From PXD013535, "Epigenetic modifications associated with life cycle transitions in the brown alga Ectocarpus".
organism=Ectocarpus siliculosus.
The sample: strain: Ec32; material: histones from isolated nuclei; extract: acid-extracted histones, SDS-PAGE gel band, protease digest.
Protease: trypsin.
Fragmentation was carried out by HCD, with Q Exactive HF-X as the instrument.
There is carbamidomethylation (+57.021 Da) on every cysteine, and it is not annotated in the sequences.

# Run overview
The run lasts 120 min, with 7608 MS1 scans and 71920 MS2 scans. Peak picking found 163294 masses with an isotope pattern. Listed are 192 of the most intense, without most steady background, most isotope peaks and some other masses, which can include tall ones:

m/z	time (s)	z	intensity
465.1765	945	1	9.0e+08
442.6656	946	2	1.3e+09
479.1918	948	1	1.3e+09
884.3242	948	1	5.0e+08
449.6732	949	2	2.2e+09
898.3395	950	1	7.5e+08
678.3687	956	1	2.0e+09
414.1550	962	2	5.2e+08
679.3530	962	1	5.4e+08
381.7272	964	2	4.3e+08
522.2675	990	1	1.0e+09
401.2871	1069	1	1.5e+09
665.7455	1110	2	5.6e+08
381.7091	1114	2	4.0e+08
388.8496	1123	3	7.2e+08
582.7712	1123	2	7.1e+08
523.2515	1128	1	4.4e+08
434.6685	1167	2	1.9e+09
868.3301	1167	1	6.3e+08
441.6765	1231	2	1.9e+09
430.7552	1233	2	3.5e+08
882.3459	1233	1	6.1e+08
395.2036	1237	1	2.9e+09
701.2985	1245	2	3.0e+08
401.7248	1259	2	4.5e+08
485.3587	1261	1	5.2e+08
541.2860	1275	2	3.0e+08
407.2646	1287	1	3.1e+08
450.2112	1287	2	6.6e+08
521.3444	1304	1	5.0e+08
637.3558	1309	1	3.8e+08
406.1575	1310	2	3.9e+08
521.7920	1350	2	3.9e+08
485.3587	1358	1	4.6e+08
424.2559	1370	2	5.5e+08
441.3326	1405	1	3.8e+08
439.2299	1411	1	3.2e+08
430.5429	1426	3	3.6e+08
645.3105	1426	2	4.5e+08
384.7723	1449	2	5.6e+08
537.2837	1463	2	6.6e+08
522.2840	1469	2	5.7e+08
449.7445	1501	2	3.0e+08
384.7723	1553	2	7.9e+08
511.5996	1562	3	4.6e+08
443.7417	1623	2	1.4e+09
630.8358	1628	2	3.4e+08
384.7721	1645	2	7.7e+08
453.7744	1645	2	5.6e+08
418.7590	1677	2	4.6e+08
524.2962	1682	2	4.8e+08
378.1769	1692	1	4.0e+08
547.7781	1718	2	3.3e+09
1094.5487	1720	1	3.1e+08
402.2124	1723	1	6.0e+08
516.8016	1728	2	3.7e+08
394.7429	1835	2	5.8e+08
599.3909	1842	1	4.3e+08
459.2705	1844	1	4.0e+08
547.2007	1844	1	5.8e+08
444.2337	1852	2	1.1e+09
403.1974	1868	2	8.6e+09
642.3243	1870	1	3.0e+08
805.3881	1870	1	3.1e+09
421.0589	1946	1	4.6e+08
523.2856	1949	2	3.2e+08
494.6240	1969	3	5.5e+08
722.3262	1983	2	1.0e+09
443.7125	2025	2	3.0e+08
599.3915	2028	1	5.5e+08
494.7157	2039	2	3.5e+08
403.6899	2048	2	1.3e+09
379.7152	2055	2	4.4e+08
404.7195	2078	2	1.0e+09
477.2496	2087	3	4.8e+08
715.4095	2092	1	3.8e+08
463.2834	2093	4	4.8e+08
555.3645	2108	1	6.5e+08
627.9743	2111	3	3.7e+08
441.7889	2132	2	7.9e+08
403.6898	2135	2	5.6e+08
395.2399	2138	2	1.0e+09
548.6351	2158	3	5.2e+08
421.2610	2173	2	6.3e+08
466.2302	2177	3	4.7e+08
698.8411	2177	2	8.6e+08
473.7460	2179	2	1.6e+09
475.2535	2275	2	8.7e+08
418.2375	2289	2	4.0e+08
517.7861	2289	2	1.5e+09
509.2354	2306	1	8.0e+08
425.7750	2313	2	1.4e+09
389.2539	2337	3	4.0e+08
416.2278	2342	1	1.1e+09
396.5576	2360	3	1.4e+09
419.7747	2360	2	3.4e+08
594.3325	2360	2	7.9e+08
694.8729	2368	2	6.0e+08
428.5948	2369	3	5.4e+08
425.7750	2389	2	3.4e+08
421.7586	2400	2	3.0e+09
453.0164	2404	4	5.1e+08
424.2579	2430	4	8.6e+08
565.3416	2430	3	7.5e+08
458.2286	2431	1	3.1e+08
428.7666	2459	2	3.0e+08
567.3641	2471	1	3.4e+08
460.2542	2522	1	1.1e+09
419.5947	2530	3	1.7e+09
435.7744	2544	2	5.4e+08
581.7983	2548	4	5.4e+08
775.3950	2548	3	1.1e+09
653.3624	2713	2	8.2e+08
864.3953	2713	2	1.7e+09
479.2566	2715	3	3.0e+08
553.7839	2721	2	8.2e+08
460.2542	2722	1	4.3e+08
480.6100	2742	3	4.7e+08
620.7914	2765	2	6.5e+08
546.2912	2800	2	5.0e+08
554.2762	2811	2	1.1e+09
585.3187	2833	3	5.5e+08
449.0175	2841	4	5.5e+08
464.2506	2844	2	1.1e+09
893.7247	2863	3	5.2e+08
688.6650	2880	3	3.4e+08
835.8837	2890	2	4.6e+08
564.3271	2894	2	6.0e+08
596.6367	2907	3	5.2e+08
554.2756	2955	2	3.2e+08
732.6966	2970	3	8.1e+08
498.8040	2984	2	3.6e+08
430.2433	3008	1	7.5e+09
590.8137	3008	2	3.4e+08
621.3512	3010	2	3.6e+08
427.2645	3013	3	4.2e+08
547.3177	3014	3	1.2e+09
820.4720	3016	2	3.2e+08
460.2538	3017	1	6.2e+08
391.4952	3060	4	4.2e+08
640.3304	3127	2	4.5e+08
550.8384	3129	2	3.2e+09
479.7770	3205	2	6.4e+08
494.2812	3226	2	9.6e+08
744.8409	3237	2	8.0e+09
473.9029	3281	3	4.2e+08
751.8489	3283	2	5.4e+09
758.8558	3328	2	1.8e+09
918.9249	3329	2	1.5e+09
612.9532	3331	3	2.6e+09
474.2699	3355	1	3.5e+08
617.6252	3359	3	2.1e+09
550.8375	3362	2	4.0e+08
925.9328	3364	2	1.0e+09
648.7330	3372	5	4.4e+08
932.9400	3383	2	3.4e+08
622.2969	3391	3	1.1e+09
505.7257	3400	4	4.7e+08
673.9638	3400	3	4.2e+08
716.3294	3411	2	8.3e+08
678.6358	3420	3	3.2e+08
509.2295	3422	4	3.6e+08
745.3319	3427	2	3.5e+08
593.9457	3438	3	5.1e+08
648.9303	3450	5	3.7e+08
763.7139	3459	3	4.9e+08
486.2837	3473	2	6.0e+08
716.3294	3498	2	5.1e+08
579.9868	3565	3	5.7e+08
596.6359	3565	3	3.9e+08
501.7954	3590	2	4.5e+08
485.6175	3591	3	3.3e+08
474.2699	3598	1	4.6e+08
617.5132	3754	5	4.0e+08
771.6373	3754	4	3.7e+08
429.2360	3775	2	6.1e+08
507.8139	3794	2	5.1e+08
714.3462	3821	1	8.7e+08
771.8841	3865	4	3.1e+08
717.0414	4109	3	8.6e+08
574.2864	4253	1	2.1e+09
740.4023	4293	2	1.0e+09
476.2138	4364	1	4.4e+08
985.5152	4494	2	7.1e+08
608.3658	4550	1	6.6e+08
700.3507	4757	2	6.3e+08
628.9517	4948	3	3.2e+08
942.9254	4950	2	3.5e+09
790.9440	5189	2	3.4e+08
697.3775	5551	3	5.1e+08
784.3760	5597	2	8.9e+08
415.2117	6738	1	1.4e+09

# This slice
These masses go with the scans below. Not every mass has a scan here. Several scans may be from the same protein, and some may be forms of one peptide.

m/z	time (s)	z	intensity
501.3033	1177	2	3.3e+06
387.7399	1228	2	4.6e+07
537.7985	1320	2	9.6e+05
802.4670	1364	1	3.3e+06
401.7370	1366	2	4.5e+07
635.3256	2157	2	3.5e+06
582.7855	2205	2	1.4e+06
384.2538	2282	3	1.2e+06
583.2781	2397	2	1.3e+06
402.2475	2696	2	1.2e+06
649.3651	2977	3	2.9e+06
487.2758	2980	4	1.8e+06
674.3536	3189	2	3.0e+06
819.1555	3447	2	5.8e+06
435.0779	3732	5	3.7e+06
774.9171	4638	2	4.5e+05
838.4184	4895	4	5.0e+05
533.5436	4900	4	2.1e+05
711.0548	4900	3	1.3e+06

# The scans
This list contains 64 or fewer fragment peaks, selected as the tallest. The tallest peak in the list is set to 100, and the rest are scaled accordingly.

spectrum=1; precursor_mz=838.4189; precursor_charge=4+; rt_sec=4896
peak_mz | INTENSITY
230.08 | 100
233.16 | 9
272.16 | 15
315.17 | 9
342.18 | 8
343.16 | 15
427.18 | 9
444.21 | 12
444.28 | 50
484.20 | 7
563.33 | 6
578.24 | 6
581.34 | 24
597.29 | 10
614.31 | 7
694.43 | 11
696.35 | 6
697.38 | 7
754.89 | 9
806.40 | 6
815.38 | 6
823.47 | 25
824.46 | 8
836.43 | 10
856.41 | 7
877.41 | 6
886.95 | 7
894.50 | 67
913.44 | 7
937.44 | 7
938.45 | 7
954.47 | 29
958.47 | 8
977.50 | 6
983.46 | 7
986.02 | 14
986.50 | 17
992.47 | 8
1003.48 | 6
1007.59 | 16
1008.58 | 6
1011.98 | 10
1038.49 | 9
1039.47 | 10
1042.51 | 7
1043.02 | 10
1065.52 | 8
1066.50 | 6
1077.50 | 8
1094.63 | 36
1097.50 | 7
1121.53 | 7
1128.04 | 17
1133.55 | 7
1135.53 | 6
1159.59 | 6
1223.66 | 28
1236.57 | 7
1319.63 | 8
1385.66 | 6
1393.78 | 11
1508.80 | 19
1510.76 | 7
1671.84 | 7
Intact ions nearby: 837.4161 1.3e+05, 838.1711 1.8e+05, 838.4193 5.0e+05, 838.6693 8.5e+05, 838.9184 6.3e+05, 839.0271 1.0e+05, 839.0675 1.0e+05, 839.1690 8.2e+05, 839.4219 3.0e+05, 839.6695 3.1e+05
Matched peaks: nothing assigned
Leading candidate: unidentified

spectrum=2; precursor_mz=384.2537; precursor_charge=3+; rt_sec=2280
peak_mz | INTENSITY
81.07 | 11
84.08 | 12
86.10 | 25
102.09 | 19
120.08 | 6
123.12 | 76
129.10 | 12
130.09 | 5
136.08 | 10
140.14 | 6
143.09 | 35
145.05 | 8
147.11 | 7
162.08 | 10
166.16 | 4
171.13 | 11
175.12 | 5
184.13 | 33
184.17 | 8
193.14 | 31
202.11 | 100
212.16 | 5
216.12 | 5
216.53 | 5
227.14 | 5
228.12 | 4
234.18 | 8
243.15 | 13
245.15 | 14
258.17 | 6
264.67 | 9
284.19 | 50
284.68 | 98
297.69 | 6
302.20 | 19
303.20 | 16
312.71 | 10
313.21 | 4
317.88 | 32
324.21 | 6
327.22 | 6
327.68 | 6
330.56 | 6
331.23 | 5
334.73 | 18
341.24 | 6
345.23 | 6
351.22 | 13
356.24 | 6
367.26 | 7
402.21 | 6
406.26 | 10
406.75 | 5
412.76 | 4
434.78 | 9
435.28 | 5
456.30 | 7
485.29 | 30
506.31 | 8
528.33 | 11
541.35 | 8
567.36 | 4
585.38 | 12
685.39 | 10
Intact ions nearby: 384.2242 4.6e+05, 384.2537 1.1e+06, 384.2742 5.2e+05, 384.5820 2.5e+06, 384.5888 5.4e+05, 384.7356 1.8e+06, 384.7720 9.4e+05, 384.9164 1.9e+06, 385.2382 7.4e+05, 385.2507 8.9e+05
Matched peaks: nothing assigned
Leading candidate: unassigned

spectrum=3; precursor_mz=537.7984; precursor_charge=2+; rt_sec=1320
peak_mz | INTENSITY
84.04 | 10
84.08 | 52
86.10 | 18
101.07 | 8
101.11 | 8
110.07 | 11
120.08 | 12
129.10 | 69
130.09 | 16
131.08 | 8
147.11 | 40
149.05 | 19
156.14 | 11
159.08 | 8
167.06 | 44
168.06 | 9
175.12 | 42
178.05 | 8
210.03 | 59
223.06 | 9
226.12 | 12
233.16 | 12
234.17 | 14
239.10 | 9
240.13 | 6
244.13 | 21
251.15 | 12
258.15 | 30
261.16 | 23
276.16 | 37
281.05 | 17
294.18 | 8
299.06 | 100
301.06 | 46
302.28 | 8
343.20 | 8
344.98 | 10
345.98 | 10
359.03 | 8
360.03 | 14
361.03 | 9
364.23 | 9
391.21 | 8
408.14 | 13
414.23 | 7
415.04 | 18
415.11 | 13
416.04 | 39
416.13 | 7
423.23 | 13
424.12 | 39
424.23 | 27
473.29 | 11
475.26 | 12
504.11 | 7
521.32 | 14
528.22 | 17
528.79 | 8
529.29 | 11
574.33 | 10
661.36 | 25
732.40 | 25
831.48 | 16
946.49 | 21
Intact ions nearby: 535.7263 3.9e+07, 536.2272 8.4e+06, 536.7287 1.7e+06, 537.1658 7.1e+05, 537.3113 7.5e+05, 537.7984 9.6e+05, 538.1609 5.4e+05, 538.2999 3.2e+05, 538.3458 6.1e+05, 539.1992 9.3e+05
Matched peaks: y1 +R 175.12; y5 475.26; y6 +V 574.33; y7 +S 661.36; y8 +A 732.40; y9 +V 831.48; y10 +D 946.49; b2 +KD 244.13; b3 +V 343.20; b4 +A 414.23; b2-H2O 226.12; a1 101.11; precursor-H2O 2+ 528.79; precursor-NH3 2+ 529.29; imm K-NH3 84.08
Leading candidate: KDVASVSAAAR 0.98
Source protein: HAD-like protein (Esi_0180_0054, D7FNV9)

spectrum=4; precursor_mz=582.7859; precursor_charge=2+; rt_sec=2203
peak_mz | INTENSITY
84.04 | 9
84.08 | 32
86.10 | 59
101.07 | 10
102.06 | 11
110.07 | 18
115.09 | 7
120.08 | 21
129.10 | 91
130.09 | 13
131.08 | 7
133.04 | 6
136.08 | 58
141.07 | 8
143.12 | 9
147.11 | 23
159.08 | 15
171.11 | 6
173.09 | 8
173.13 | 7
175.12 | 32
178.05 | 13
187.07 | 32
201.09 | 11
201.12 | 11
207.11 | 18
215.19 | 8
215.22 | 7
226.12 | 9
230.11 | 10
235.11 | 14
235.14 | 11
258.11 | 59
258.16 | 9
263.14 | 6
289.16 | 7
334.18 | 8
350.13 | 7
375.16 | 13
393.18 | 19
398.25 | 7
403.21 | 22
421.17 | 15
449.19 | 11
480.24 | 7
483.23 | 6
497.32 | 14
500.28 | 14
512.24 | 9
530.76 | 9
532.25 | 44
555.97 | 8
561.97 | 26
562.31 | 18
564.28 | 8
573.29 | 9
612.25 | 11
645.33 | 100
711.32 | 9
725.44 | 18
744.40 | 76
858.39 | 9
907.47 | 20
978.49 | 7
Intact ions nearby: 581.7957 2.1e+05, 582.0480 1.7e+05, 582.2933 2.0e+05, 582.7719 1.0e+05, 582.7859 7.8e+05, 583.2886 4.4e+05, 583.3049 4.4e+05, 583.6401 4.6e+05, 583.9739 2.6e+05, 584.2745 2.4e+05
Matched peaks: y1 +R 175.12; y3 +GG 289.16; y4 +N 403.21; y5 +E 532.25; y6 +I 645.33; y7 +V 744.40; y8 +Y 907.47; y9 +A 978.49; b2 +AD 187.07; b3 +A 258.11; b4 +Y 421.17; b8-H2O 858.39; a2 159.08; a3 230.11; a4 393.18; AY-CO internal 207.11; AY internal 235.11; YV-CO internal 235.14; YV internal 263.14; AYV internal 334.18; DAY internal 350.13; imm E-H2O 84.04; imm L/I 86.10; imm E 102.06; imm Y 136.08
Leading candidate: ADAYVIENGGR 0.99
Source protein: HAD-like protein (Esi_0180_0054, D7FNV9)

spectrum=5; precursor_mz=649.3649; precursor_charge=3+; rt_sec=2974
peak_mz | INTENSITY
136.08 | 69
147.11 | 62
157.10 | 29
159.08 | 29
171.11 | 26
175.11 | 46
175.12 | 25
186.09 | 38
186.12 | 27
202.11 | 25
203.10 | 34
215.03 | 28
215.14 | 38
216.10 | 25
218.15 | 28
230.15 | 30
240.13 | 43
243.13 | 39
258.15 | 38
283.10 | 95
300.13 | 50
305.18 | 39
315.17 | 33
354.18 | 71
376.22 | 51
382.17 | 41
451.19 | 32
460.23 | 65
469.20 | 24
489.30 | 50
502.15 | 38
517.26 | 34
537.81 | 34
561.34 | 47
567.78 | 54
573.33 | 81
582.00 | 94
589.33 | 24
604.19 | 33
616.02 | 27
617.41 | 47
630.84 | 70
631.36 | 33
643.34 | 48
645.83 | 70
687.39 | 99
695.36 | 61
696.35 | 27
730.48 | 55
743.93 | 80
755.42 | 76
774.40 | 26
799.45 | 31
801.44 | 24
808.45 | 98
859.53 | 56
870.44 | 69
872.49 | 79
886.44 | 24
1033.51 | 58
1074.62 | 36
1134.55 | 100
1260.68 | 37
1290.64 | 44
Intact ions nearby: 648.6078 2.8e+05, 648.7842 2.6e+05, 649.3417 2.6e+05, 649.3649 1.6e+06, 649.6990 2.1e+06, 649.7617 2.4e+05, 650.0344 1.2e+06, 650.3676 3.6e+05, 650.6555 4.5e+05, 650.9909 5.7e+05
Matched peaks: y1 +K 147.11; y2 +A 218.15; y3 +S 305.18; y4 +A 376.22; y5 +I 489.30; y7 +LK 730.48; y8 +E 859.53; y10 +SQ 1074.62; y10 2+ 537.81; y12 +DA 1260.68; y12 2+ 630.84; y13 2+ +I 687.39; y14 2+ +I 743.93; y15 2+ +E 808.45; y16 2+ +K 872.49; y16 3+ 582.00; b2 +TT 203.10; b5 +KEI 573.33; b7 +ID 801.44; y15-H2O 2+ 799.45; b3-H2O 2+ 157.10; a2 175.11; AS internal 159.08; EI-CO internal 215.14; SQ internal 216.10; TK internal 230.15; KE-H2O internal 240.13; EI internal 243.13; KE internal 258.15
Leading candidate: TTKEIIDASQELKIASAK 0.99
Source protein: ATP synthase CF1 subunit epsilon (atpE, D1J7B3)

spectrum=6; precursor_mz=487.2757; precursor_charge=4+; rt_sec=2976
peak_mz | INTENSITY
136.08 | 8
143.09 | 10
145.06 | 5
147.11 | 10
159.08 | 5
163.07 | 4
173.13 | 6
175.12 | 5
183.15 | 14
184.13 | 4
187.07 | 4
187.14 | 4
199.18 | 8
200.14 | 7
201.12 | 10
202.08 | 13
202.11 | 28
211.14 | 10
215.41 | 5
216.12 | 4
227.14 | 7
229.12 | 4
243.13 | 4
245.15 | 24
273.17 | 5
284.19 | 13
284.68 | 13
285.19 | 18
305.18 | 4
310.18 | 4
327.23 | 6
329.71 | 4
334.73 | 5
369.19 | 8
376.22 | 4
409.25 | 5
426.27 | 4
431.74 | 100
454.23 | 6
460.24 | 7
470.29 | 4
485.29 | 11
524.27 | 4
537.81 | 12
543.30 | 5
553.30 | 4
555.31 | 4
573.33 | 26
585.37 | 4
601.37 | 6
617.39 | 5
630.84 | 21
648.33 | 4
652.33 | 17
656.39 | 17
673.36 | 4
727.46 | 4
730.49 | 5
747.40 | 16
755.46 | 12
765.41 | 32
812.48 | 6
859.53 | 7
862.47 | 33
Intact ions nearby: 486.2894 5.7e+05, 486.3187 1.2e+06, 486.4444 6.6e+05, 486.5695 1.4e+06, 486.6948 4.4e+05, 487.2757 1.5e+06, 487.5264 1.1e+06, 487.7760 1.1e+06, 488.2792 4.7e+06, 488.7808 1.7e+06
The same neutral mass as scan 5, at another charge and at about the same time. Shared peaks include that scan's b5, y1, y3, y4, y7, y8, y10 2+ and y12 2+.
Matched peaks: y1 +K 147.11; y3 +SA 305.18; y4 +A 376.22; y6 +KI 617.39; y7 +L 730.49; y8 +E 859.53; y10 2+ +SQ 537.81; y12 2+ +DA 630.84; b4 460.24; b5 +I 573.33; y2-H2O 200.14; y2-NH3 201.12; y9-H2O 2+ 485.29; b5-H2O 555.31
Leading candidate: TTKEIIDASQELKIASAK 0.99
Source protein: ATP synthase CF1 subunit epsilon (atpE, D1J7B3)

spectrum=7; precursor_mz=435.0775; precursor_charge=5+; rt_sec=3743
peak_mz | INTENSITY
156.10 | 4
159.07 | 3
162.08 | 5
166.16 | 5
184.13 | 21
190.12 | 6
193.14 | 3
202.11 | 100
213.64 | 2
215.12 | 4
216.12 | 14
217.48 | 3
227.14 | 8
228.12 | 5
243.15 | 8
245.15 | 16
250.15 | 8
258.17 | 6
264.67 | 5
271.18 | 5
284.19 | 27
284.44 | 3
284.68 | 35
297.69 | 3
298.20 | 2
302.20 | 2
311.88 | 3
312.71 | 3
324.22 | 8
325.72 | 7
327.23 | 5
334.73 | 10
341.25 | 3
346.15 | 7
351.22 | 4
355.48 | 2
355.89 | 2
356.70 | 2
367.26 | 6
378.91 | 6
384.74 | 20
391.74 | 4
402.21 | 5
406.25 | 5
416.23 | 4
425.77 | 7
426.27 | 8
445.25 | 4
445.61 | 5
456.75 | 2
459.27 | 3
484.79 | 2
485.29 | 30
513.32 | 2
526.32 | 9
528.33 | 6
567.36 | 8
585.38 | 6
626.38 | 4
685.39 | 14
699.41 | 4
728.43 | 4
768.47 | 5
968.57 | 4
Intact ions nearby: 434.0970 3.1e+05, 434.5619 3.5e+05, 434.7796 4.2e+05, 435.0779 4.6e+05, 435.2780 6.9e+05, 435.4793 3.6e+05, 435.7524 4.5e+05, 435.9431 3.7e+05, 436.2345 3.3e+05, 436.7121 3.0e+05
Matched peaks: nothing assigned
Leading candidate: unknown

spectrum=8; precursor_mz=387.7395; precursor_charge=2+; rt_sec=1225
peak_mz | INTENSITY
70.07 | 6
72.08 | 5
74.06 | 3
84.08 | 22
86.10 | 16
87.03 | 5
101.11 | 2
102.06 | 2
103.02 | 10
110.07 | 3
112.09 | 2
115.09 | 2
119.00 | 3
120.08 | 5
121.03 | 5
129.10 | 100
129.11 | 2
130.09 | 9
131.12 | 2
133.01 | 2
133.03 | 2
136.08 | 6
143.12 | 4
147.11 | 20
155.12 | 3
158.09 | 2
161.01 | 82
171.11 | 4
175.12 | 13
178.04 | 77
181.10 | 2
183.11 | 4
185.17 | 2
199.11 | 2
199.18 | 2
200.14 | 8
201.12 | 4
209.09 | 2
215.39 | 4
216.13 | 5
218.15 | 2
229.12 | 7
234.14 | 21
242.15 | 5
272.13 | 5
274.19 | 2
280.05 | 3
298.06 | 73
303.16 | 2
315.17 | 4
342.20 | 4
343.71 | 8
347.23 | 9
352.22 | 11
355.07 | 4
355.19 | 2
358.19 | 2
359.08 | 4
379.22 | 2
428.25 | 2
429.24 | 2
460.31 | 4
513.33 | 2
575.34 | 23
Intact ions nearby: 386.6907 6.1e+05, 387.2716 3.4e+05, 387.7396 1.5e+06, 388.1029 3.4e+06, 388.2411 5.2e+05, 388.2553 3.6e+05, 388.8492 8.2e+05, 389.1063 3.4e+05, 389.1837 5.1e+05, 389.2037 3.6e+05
Matched peaks: y1 +K 147.11; y2 +S 234.14; y3 +L 347.23; y4 +L 460.31; y5 +D 575.34; y6 2+ +K 352.22; b2 +AK 200.14; b3 +D 315.17; b4 +L 428.25; y1-H2O 129.10; y1-NH3 130.09; y2-H2O 216.13; y6-NH3 2+ 343.71; b2-NH3 183.11; precursor-NH3 2+ 379.22; DLL internal 342.20; imm K-NH3 84.08; imm L/I 86.10; imm K 101.11
Leading candidate: AKDLLSK 0.75 or AKDILSK 0.20
Source protein: ATP synthase CF1 subunit epsilon (atpE, D1J7B3)

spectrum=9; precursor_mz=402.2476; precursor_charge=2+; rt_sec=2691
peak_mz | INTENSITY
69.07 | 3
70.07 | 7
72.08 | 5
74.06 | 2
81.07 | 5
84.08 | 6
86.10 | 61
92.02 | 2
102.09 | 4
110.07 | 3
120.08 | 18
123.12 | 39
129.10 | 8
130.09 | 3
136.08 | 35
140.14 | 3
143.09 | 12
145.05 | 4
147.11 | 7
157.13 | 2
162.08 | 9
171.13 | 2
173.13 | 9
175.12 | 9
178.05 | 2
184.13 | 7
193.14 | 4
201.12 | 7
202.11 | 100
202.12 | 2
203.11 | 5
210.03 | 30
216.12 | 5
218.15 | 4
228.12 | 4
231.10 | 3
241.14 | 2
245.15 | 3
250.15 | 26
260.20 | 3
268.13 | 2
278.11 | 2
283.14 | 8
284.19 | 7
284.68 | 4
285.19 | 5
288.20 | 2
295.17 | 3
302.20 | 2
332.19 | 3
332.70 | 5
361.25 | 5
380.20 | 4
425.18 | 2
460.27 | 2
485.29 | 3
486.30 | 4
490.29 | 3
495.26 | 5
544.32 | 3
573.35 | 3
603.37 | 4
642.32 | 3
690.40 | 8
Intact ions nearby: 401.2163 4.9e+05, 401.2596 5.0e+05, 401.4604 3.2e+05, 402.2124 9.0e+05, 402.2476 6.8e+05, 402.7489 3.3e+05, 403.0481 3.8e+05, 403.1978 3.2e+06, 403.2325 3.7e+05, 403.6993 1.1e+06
Matched peaks: y1 +K 147.11; y2 +L 260.20; y3 +T 361.25; y4 +E 490.29; y5 +I 603.37; y6 +S 690.40; b2 +IS 201.12; y1-H2O 129.10; y1-NH3 130.09; a2 173.13; imm T 74.06; imm K-NH3 84.08; imm L/I 86.10
Leading candidate: ISIETLK 0.99
Source protein: HAD-like protein (Esi_0180_0054, D7FNV9)

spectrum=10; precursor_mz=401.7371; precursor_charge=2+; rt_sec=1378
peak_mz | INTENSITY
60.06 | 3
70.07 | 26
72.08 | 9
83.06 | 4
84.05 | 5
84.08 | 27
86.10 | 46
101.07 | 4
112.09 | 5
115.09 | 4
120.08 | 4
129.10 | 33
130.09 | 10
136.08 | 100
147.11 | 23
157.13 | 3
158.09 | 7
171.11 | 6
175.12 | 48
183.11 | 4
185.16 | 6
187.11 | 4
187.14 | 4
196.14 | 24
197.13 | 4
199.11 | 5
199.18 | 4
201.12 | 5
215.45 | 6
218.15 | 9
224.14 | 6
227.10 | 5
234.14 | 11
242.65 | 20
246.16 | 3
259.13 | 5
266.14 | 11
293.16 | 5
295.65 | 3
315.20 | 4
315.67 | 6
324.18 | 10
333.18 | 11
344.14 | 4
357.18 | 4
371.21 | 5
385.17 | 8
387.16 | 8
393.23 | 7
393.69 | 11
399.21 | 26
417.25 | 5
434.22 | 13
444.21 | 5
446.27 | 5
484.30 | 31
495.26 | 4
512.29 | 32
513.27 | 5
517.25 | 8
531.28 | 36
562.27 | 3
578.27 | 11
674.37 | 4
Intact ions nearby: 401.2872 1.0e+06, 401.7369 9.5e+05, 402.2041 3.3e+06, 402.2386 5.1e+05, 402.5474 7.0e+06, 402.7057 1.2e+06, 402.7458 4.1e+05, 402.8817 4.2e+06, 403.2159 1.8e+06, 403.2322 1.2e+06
Matched peaks: y1 +K 147.11; y2 +A 218.15; y6 674.37; b5 2+ 293.16; y1-H2O 129.10; y1-NH3 130.09; y2-NH3 201.12; b2-NH3 227.10; precursor-NH3 2+ 393.23; imm K-NH3 84.08; imm L/I 86.10
Leading candidate: KDLDLAK 0.85
Source protein: ATP synthase CF1 subunit epsilon (atpE, D1J7B3)
Looks chimeric with: GRGQIYPTGEK/3 at m/z 402.55, with y3 333.18; b4 399.21; y4 434.22; b5 512.29; y5 531.28

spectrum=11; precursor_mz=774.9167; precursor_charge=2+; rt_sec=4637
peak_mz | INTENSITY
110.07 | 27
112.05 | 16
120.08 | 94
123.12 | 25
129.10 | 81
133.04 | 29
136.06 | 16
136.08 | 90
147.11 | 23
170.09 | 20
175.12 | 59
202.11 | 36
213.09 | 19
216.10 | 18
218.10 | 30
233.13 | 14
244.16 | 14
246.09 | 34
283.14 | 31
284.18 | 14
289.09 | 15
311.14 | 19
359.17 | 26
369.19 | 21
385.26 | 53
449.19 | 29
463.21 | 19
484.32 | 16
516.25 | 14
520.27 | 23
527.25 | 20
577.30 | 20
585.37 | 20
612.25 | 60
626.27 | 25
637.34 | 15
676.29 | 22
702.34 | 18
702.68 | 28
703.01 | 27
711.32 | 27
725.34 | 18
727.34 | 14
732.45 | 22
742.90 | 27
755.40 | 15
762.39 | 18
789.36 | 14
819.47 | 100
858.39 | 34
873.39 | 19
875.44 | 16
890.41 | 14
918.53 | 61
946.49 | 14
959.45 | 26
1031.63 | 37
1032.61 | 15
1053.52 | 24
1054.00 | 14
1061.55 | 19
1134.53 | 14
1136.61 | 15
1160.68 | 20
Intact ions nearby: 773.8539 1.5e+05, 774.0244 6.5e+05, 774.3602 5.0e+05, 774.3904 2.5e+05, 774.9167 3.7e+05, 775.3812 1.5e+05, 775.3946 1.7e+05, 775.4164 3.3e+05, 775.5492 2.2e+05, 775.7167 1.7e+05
Matched peaks: y1 +R 175.12; y3 +PL 385.26; y4 +V 484.32; y5 +T 585.37; y6 +F 732.45; y7 +S 819.47; y8 +V 918.53; y9 +L 1031.63; y10 +E 1160.68; imm F 120.08
Leading candidate: ASTEELVSFTVPLR 0.99
Source protein: type I protein arginine methyltransferase (Esi_0137_0007, D8LEN8)

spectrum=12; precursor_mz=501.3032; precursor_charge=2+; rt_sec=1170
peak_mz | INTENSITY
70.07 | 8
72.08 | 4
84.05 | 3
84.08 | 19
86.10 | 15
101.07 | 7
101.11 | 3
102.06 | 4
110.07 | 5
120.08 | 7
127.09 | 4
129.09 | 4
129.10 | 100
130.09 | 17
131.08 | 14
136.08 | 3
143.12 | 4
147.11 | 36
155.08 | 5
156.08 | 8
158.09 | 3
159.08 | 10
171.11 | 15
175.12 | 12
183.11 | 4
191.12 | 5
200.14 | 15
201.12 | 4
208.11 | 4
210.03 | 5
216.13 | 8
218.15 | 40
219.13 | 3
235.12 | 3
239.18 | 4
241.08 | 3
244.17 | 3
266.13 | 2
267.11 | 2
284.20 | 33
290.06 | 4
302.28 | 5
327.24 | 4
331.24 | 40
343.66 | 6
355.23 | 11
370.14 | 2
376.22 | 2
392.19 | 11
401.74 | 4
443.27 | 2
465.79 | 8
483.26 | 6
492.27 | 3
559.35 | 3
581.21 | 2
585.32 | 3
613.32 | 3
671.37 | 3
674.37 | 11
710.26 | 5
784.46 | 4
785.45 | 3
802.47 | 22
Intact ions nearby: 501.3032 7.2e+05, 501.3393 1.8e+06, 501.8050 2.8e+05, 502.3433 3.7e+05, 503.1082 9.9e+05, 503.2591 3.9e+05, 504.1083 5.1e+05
Against scan 10, the neutral mass is about 199.13 Da heavier. Recurring here: scan 10's y1, y2 and y6.
Matched peaks: y1 +K 147.11; y2 +A 218.15; y3 +L 331.24; y5 +LD 559.35; y6 +D 674.37; y7 +K 802.47; y7 2+ 401.74; y8 2+ +K 465.79; b2 +AK 200.14; b6 671.37; b7 +L 784.46; y1-H2O 129.10; y1-NH3 130.09; y2-NH3 201.12; y7-NH3 785.45; b2-NH3 183.11; imm K-NH3 84.08; imm L/I 86.10; imm K 101.11
Leading candidate: AKKDLDLAK 0.95
Source protein: ATP synthase CF1 subunit epsilon (atpE, D1J7B3)

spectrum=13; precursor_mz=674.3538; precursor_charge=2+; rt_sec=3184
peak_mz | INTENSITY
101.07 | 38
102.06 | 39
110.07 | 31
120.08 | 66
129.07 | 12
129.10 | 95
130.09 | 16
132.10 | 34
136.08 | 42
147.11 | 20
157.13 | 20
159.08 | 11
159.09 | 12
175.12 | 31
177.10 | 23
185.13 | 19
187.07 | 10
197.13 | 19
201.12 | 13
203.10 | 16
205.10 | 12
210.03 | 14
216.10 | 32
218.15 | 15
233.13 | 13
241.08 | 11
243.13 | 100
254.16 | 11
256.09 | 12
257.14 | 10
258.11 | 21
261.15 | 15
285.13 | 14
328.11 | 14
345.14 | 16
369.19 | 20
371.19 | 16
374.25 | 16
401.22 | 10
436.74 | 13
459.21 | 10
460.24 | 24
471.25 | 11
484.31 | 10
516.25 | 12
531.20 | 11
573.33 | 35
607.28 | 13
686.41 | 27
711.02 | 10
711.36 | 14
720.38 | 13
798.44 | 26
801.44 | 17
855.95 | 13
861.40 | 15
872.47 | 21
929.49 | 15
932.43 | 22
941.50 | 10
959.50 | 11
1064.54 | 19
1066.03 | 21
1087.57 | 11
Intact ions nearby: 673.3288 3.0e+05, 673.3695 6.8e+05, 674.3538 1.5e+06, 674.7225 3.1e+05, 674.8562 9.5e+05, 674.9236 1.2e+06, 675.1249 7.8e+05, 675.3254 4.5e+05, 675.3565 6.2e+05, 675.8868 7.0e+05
Against scan 5, this peptide measures about 598.38 Da lighter. Recurring here: that scan's b2, b5 and b7. Shifted by that mass: scan 5's y7 to 132.10 (y1 here), y8 to 261.15 (y2 here).
Matched peaks: y1 +L 132.10; y2 +E 261.15; b2 +TT 203.10; b4 +KE 460.24; b5 +I 573.33; b6 +I 686.41; b7 +D 801.44; b7 2+ 401.22; b8 +A 872.47; b8 2+ 436.74; b9 +S 959.50; b10 +Q 1087.57; y2-H2O 243.13; y3-H2O 371.19; y4-NH3 459.21; b9-H2O 941.50; b9-H2O 2+ 471.25; SQE internal 345.14; KEII internal 484.31; imm Q 101.07; imm E 102.06
Leading candidate: TTKEIIDASQEL 0.99
Source protein: ATP synthase CF1 subunit epsilon (atpE, D1J7B3)

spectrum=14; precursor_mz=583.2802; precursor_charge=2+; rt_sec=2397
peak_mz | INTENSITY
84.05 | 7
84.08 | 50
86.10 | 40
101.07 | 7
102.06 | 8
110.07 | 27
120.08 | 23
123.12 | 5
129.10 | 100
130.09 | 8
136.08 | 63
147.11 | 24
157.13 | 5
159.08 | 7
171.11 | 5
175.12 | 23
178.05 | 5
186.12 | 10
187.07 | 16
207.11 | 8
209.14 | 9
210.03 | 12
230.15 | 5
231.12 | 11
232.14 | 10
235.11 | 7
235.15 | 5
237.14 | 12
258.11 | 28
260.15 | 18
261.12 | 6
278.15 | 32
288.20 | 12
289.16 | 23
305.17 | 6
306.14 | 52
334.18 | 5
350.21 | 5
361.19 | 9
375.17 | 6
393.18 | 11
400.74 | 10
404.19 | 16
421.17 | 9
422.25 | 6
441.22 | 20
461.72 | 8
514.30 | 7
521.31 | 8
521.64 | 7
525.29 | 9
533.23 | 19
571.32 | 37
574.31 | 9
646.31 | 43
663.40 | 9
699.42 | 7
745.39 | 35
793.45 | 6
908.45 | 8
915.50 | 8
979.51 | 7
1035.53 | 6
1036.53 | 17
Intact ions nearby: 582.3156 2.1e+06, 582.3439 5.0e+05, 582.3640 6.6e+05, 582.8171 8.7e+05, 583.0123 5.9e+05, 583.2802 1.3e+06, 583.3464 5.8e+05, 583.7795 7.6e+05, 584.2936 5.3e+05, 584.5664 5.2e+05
Against scan 4, the neutral mass is about 0.99 Da heavier. Recurring here: scan 4's b2, b3, b4, y1 and y3. Moved by the same mass: scan 4's y4 to 404.19, y5 to 533.23, y6 to 646.31, y7 to 745.39, y8 to 908.45.
Matched peaks: y1 +R 175.12; y2 +G 232.14; y3 +G 289.16; y4 +N[Deamidated] 404.19; y5 +E 533.23; y6 +I 646.31; y7 +V 745.39; y8 +Y 908.45; b2 +AD 187.07; b3 +A 258.11; b4 +Y 421.17; a2 159.08; a4 393.18; AYV internal 334.18; imm E-H2O 84.05; imm L/I 86.10; imm E 102.06; imm Y 136.08
Leading candidate: ADAYVIEN[Deamidated]GGR 0.99
Source protein: HAD-like protein (Esi_0180_0054, D7FNV9)

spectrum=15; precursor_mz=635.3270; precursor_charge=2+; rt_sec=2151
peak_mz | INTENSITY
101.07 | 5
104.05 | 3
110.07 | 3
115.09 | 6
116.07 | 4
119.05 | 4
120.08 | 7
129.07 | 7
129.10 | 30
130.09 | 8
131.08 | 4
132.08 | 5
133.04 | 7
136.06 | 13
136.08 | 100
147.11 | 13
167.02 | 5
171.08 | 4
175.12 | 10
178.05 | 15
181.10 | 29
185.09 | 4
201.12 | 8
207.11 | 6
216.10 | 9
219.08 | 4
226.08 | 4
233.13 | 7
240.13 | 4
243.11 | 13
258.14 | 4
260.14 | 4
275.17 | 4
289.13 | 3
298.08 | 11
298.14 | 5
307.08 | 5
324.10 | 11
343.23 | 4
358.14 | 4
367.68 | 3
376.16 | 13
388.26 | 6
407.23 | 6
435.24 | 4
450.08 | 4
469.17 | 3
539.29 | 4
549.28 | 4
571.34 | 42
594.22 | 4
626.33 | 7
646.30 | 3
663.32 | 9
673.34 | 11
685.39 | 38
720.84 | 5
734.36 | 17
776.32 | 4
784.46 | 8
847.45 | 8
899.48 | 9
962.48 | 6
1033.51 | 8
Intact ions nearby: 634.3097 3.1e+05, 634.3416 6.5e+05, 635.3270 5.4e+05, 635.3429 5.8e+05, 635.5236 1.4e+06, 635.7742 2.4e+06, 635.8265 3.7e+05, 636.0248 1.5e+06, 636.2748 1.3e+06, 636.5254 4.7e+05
Matched peaks: y1 +K 147.11; y2 +Q 275.17; y3 +L 388.26; y6 +PAE 685.39; y7 +V 784.46; y8 +D 899.48; b2 +GA 129.07; b3 +N 243.11; y1-H2O 129.10; y1-NH3 130.09; y2-NH3 258.14; b3-NH3 226.08; b5-NH3 469.17; a2 101.07; PAE internal 298.14; NQD internal 358.14; PAELQ internal 539.29
Leading candidate: GANQDVPAELQK 0.99
Source protein: RNA helicase (Esi_0014_0190, D8LF19)

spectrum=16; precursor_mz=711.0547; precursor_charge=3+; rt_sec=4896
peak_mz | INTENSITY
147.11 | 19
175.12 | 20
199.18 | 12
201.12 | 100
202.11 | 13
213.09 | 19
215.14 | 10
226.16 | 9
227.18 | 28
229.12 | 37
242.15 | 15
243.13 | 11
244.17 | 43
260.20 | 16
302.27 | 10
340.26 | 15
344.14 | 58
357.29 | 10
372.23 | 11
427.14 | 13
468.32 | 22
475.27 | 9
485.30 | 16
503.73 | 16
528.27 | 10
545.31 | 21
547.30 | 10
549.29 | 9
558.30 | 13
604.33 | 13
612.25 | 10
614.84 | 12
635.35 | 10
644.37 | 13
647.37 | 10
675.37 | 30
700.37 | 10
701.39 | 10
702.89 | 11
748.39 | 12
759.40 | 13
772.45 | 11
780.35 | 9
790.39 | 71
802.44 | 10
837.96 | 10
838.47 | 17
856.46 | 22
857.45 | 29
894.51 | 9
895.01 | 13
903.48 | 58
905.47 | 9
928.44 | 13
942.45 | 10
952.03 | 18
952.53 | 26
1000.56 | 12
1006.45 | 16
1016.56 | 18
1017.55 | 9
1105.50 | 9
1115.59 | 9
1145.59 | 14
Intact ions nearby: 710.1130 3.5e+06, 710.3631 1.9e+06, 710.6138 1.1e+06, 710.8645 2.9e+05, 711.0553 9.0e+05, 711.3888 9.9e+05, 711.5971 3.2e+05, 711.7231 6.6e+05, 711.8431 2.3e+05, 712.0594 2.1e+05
Matched peaks: y1 +K 147.11; y2 +L 260.20; y5 +SQE 604.33; y6 +A 675.37; y7 +D 790.39; y8 +I 903.48; y9 +I 1016.56; y10 +E 1145.59; y14 2+ 802.44; y15 2+ +A 837.96; y16 2+ +L 894.51; y17 2+ +D 952.03; b2 +DL 229.12; b3 +D 344.14; b5 +LA 528.27; b10 1115.59; b10 2+ 558.30; b11 2+ +I 614.84; b10-H2O 2+ 549.29; a2 201.12; II-CO internal 199.18; EI-CO internal 215.14; II internal 227.18; EI internal 243.13; y15 2+ isotope 838.47; y16 2+ isotope 895.01; y17 2+ isotope 952.53
Leading candidate: DLDLAKTTKEIIDASQELK 0.99
Source protein: ATP synthase CF1 subunit epsilon (atpE, D1J7B3)

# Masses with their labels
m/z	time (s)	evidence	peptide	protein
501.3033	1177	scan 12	AKKDLDLAK	atpE
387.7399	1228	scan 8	AKDLLSK (I or L uncertain)	atpE
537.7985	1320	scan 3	KDVASVSAAAR	HAD-like protein (D7FNV9)
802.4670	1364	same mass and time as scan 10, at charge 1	KDLDLAK	atpE
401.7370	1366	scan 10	KDLDLAK	atpE
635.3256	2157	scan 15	GANQDVPAELQK	RNA helicase (D8LF19)
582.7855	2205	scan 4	ADAYVIENGGR	HAD-like protein (D7FNV9)
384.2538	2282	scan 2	unknown	-
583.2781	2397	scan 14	ADAYVIEN[Deamidated]GGR	HAD-like protein (D7FNV9)
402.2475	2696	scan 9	ISIETLK	HAD-like protein (D7FNV9)
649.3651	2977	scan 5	TTKEIIDASQELKIASAK	atpE
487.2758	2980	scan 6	TTKEIIDASQELKIASAK	atpE
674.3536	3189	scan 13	TTKEIIDASQEL	atpE
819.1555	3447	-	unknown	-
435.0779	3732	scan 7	unknown	-
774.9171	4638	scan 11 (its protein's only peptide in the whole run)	ASTEELVSFTVPLR	type I protein arginine methyltransferase (D8LEN8) (rests on one peptide)
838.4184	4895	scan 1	unknown	-
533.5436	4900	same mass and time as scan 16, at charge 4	DLDLAKTTKEIIDASQELK	atpE
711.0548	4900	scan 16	DLDLAKTTKEIIDASQELK	atpE

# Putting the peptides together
- Scans 3, 4, 9 and 14: 3 peptides of HAD-like protein (Esi_0180_0054, D7FNV9). These scans cover residues 58-64, 97-107 and 113-123 of its 372 residues.
- Scans 5, 6, 8, 10, 12, 13 and 16: 6 peptides of ATP synthase CF1 subunit epsilon (atpE, D1J7B3). These scans cover residues 92-125 of its 132 residues.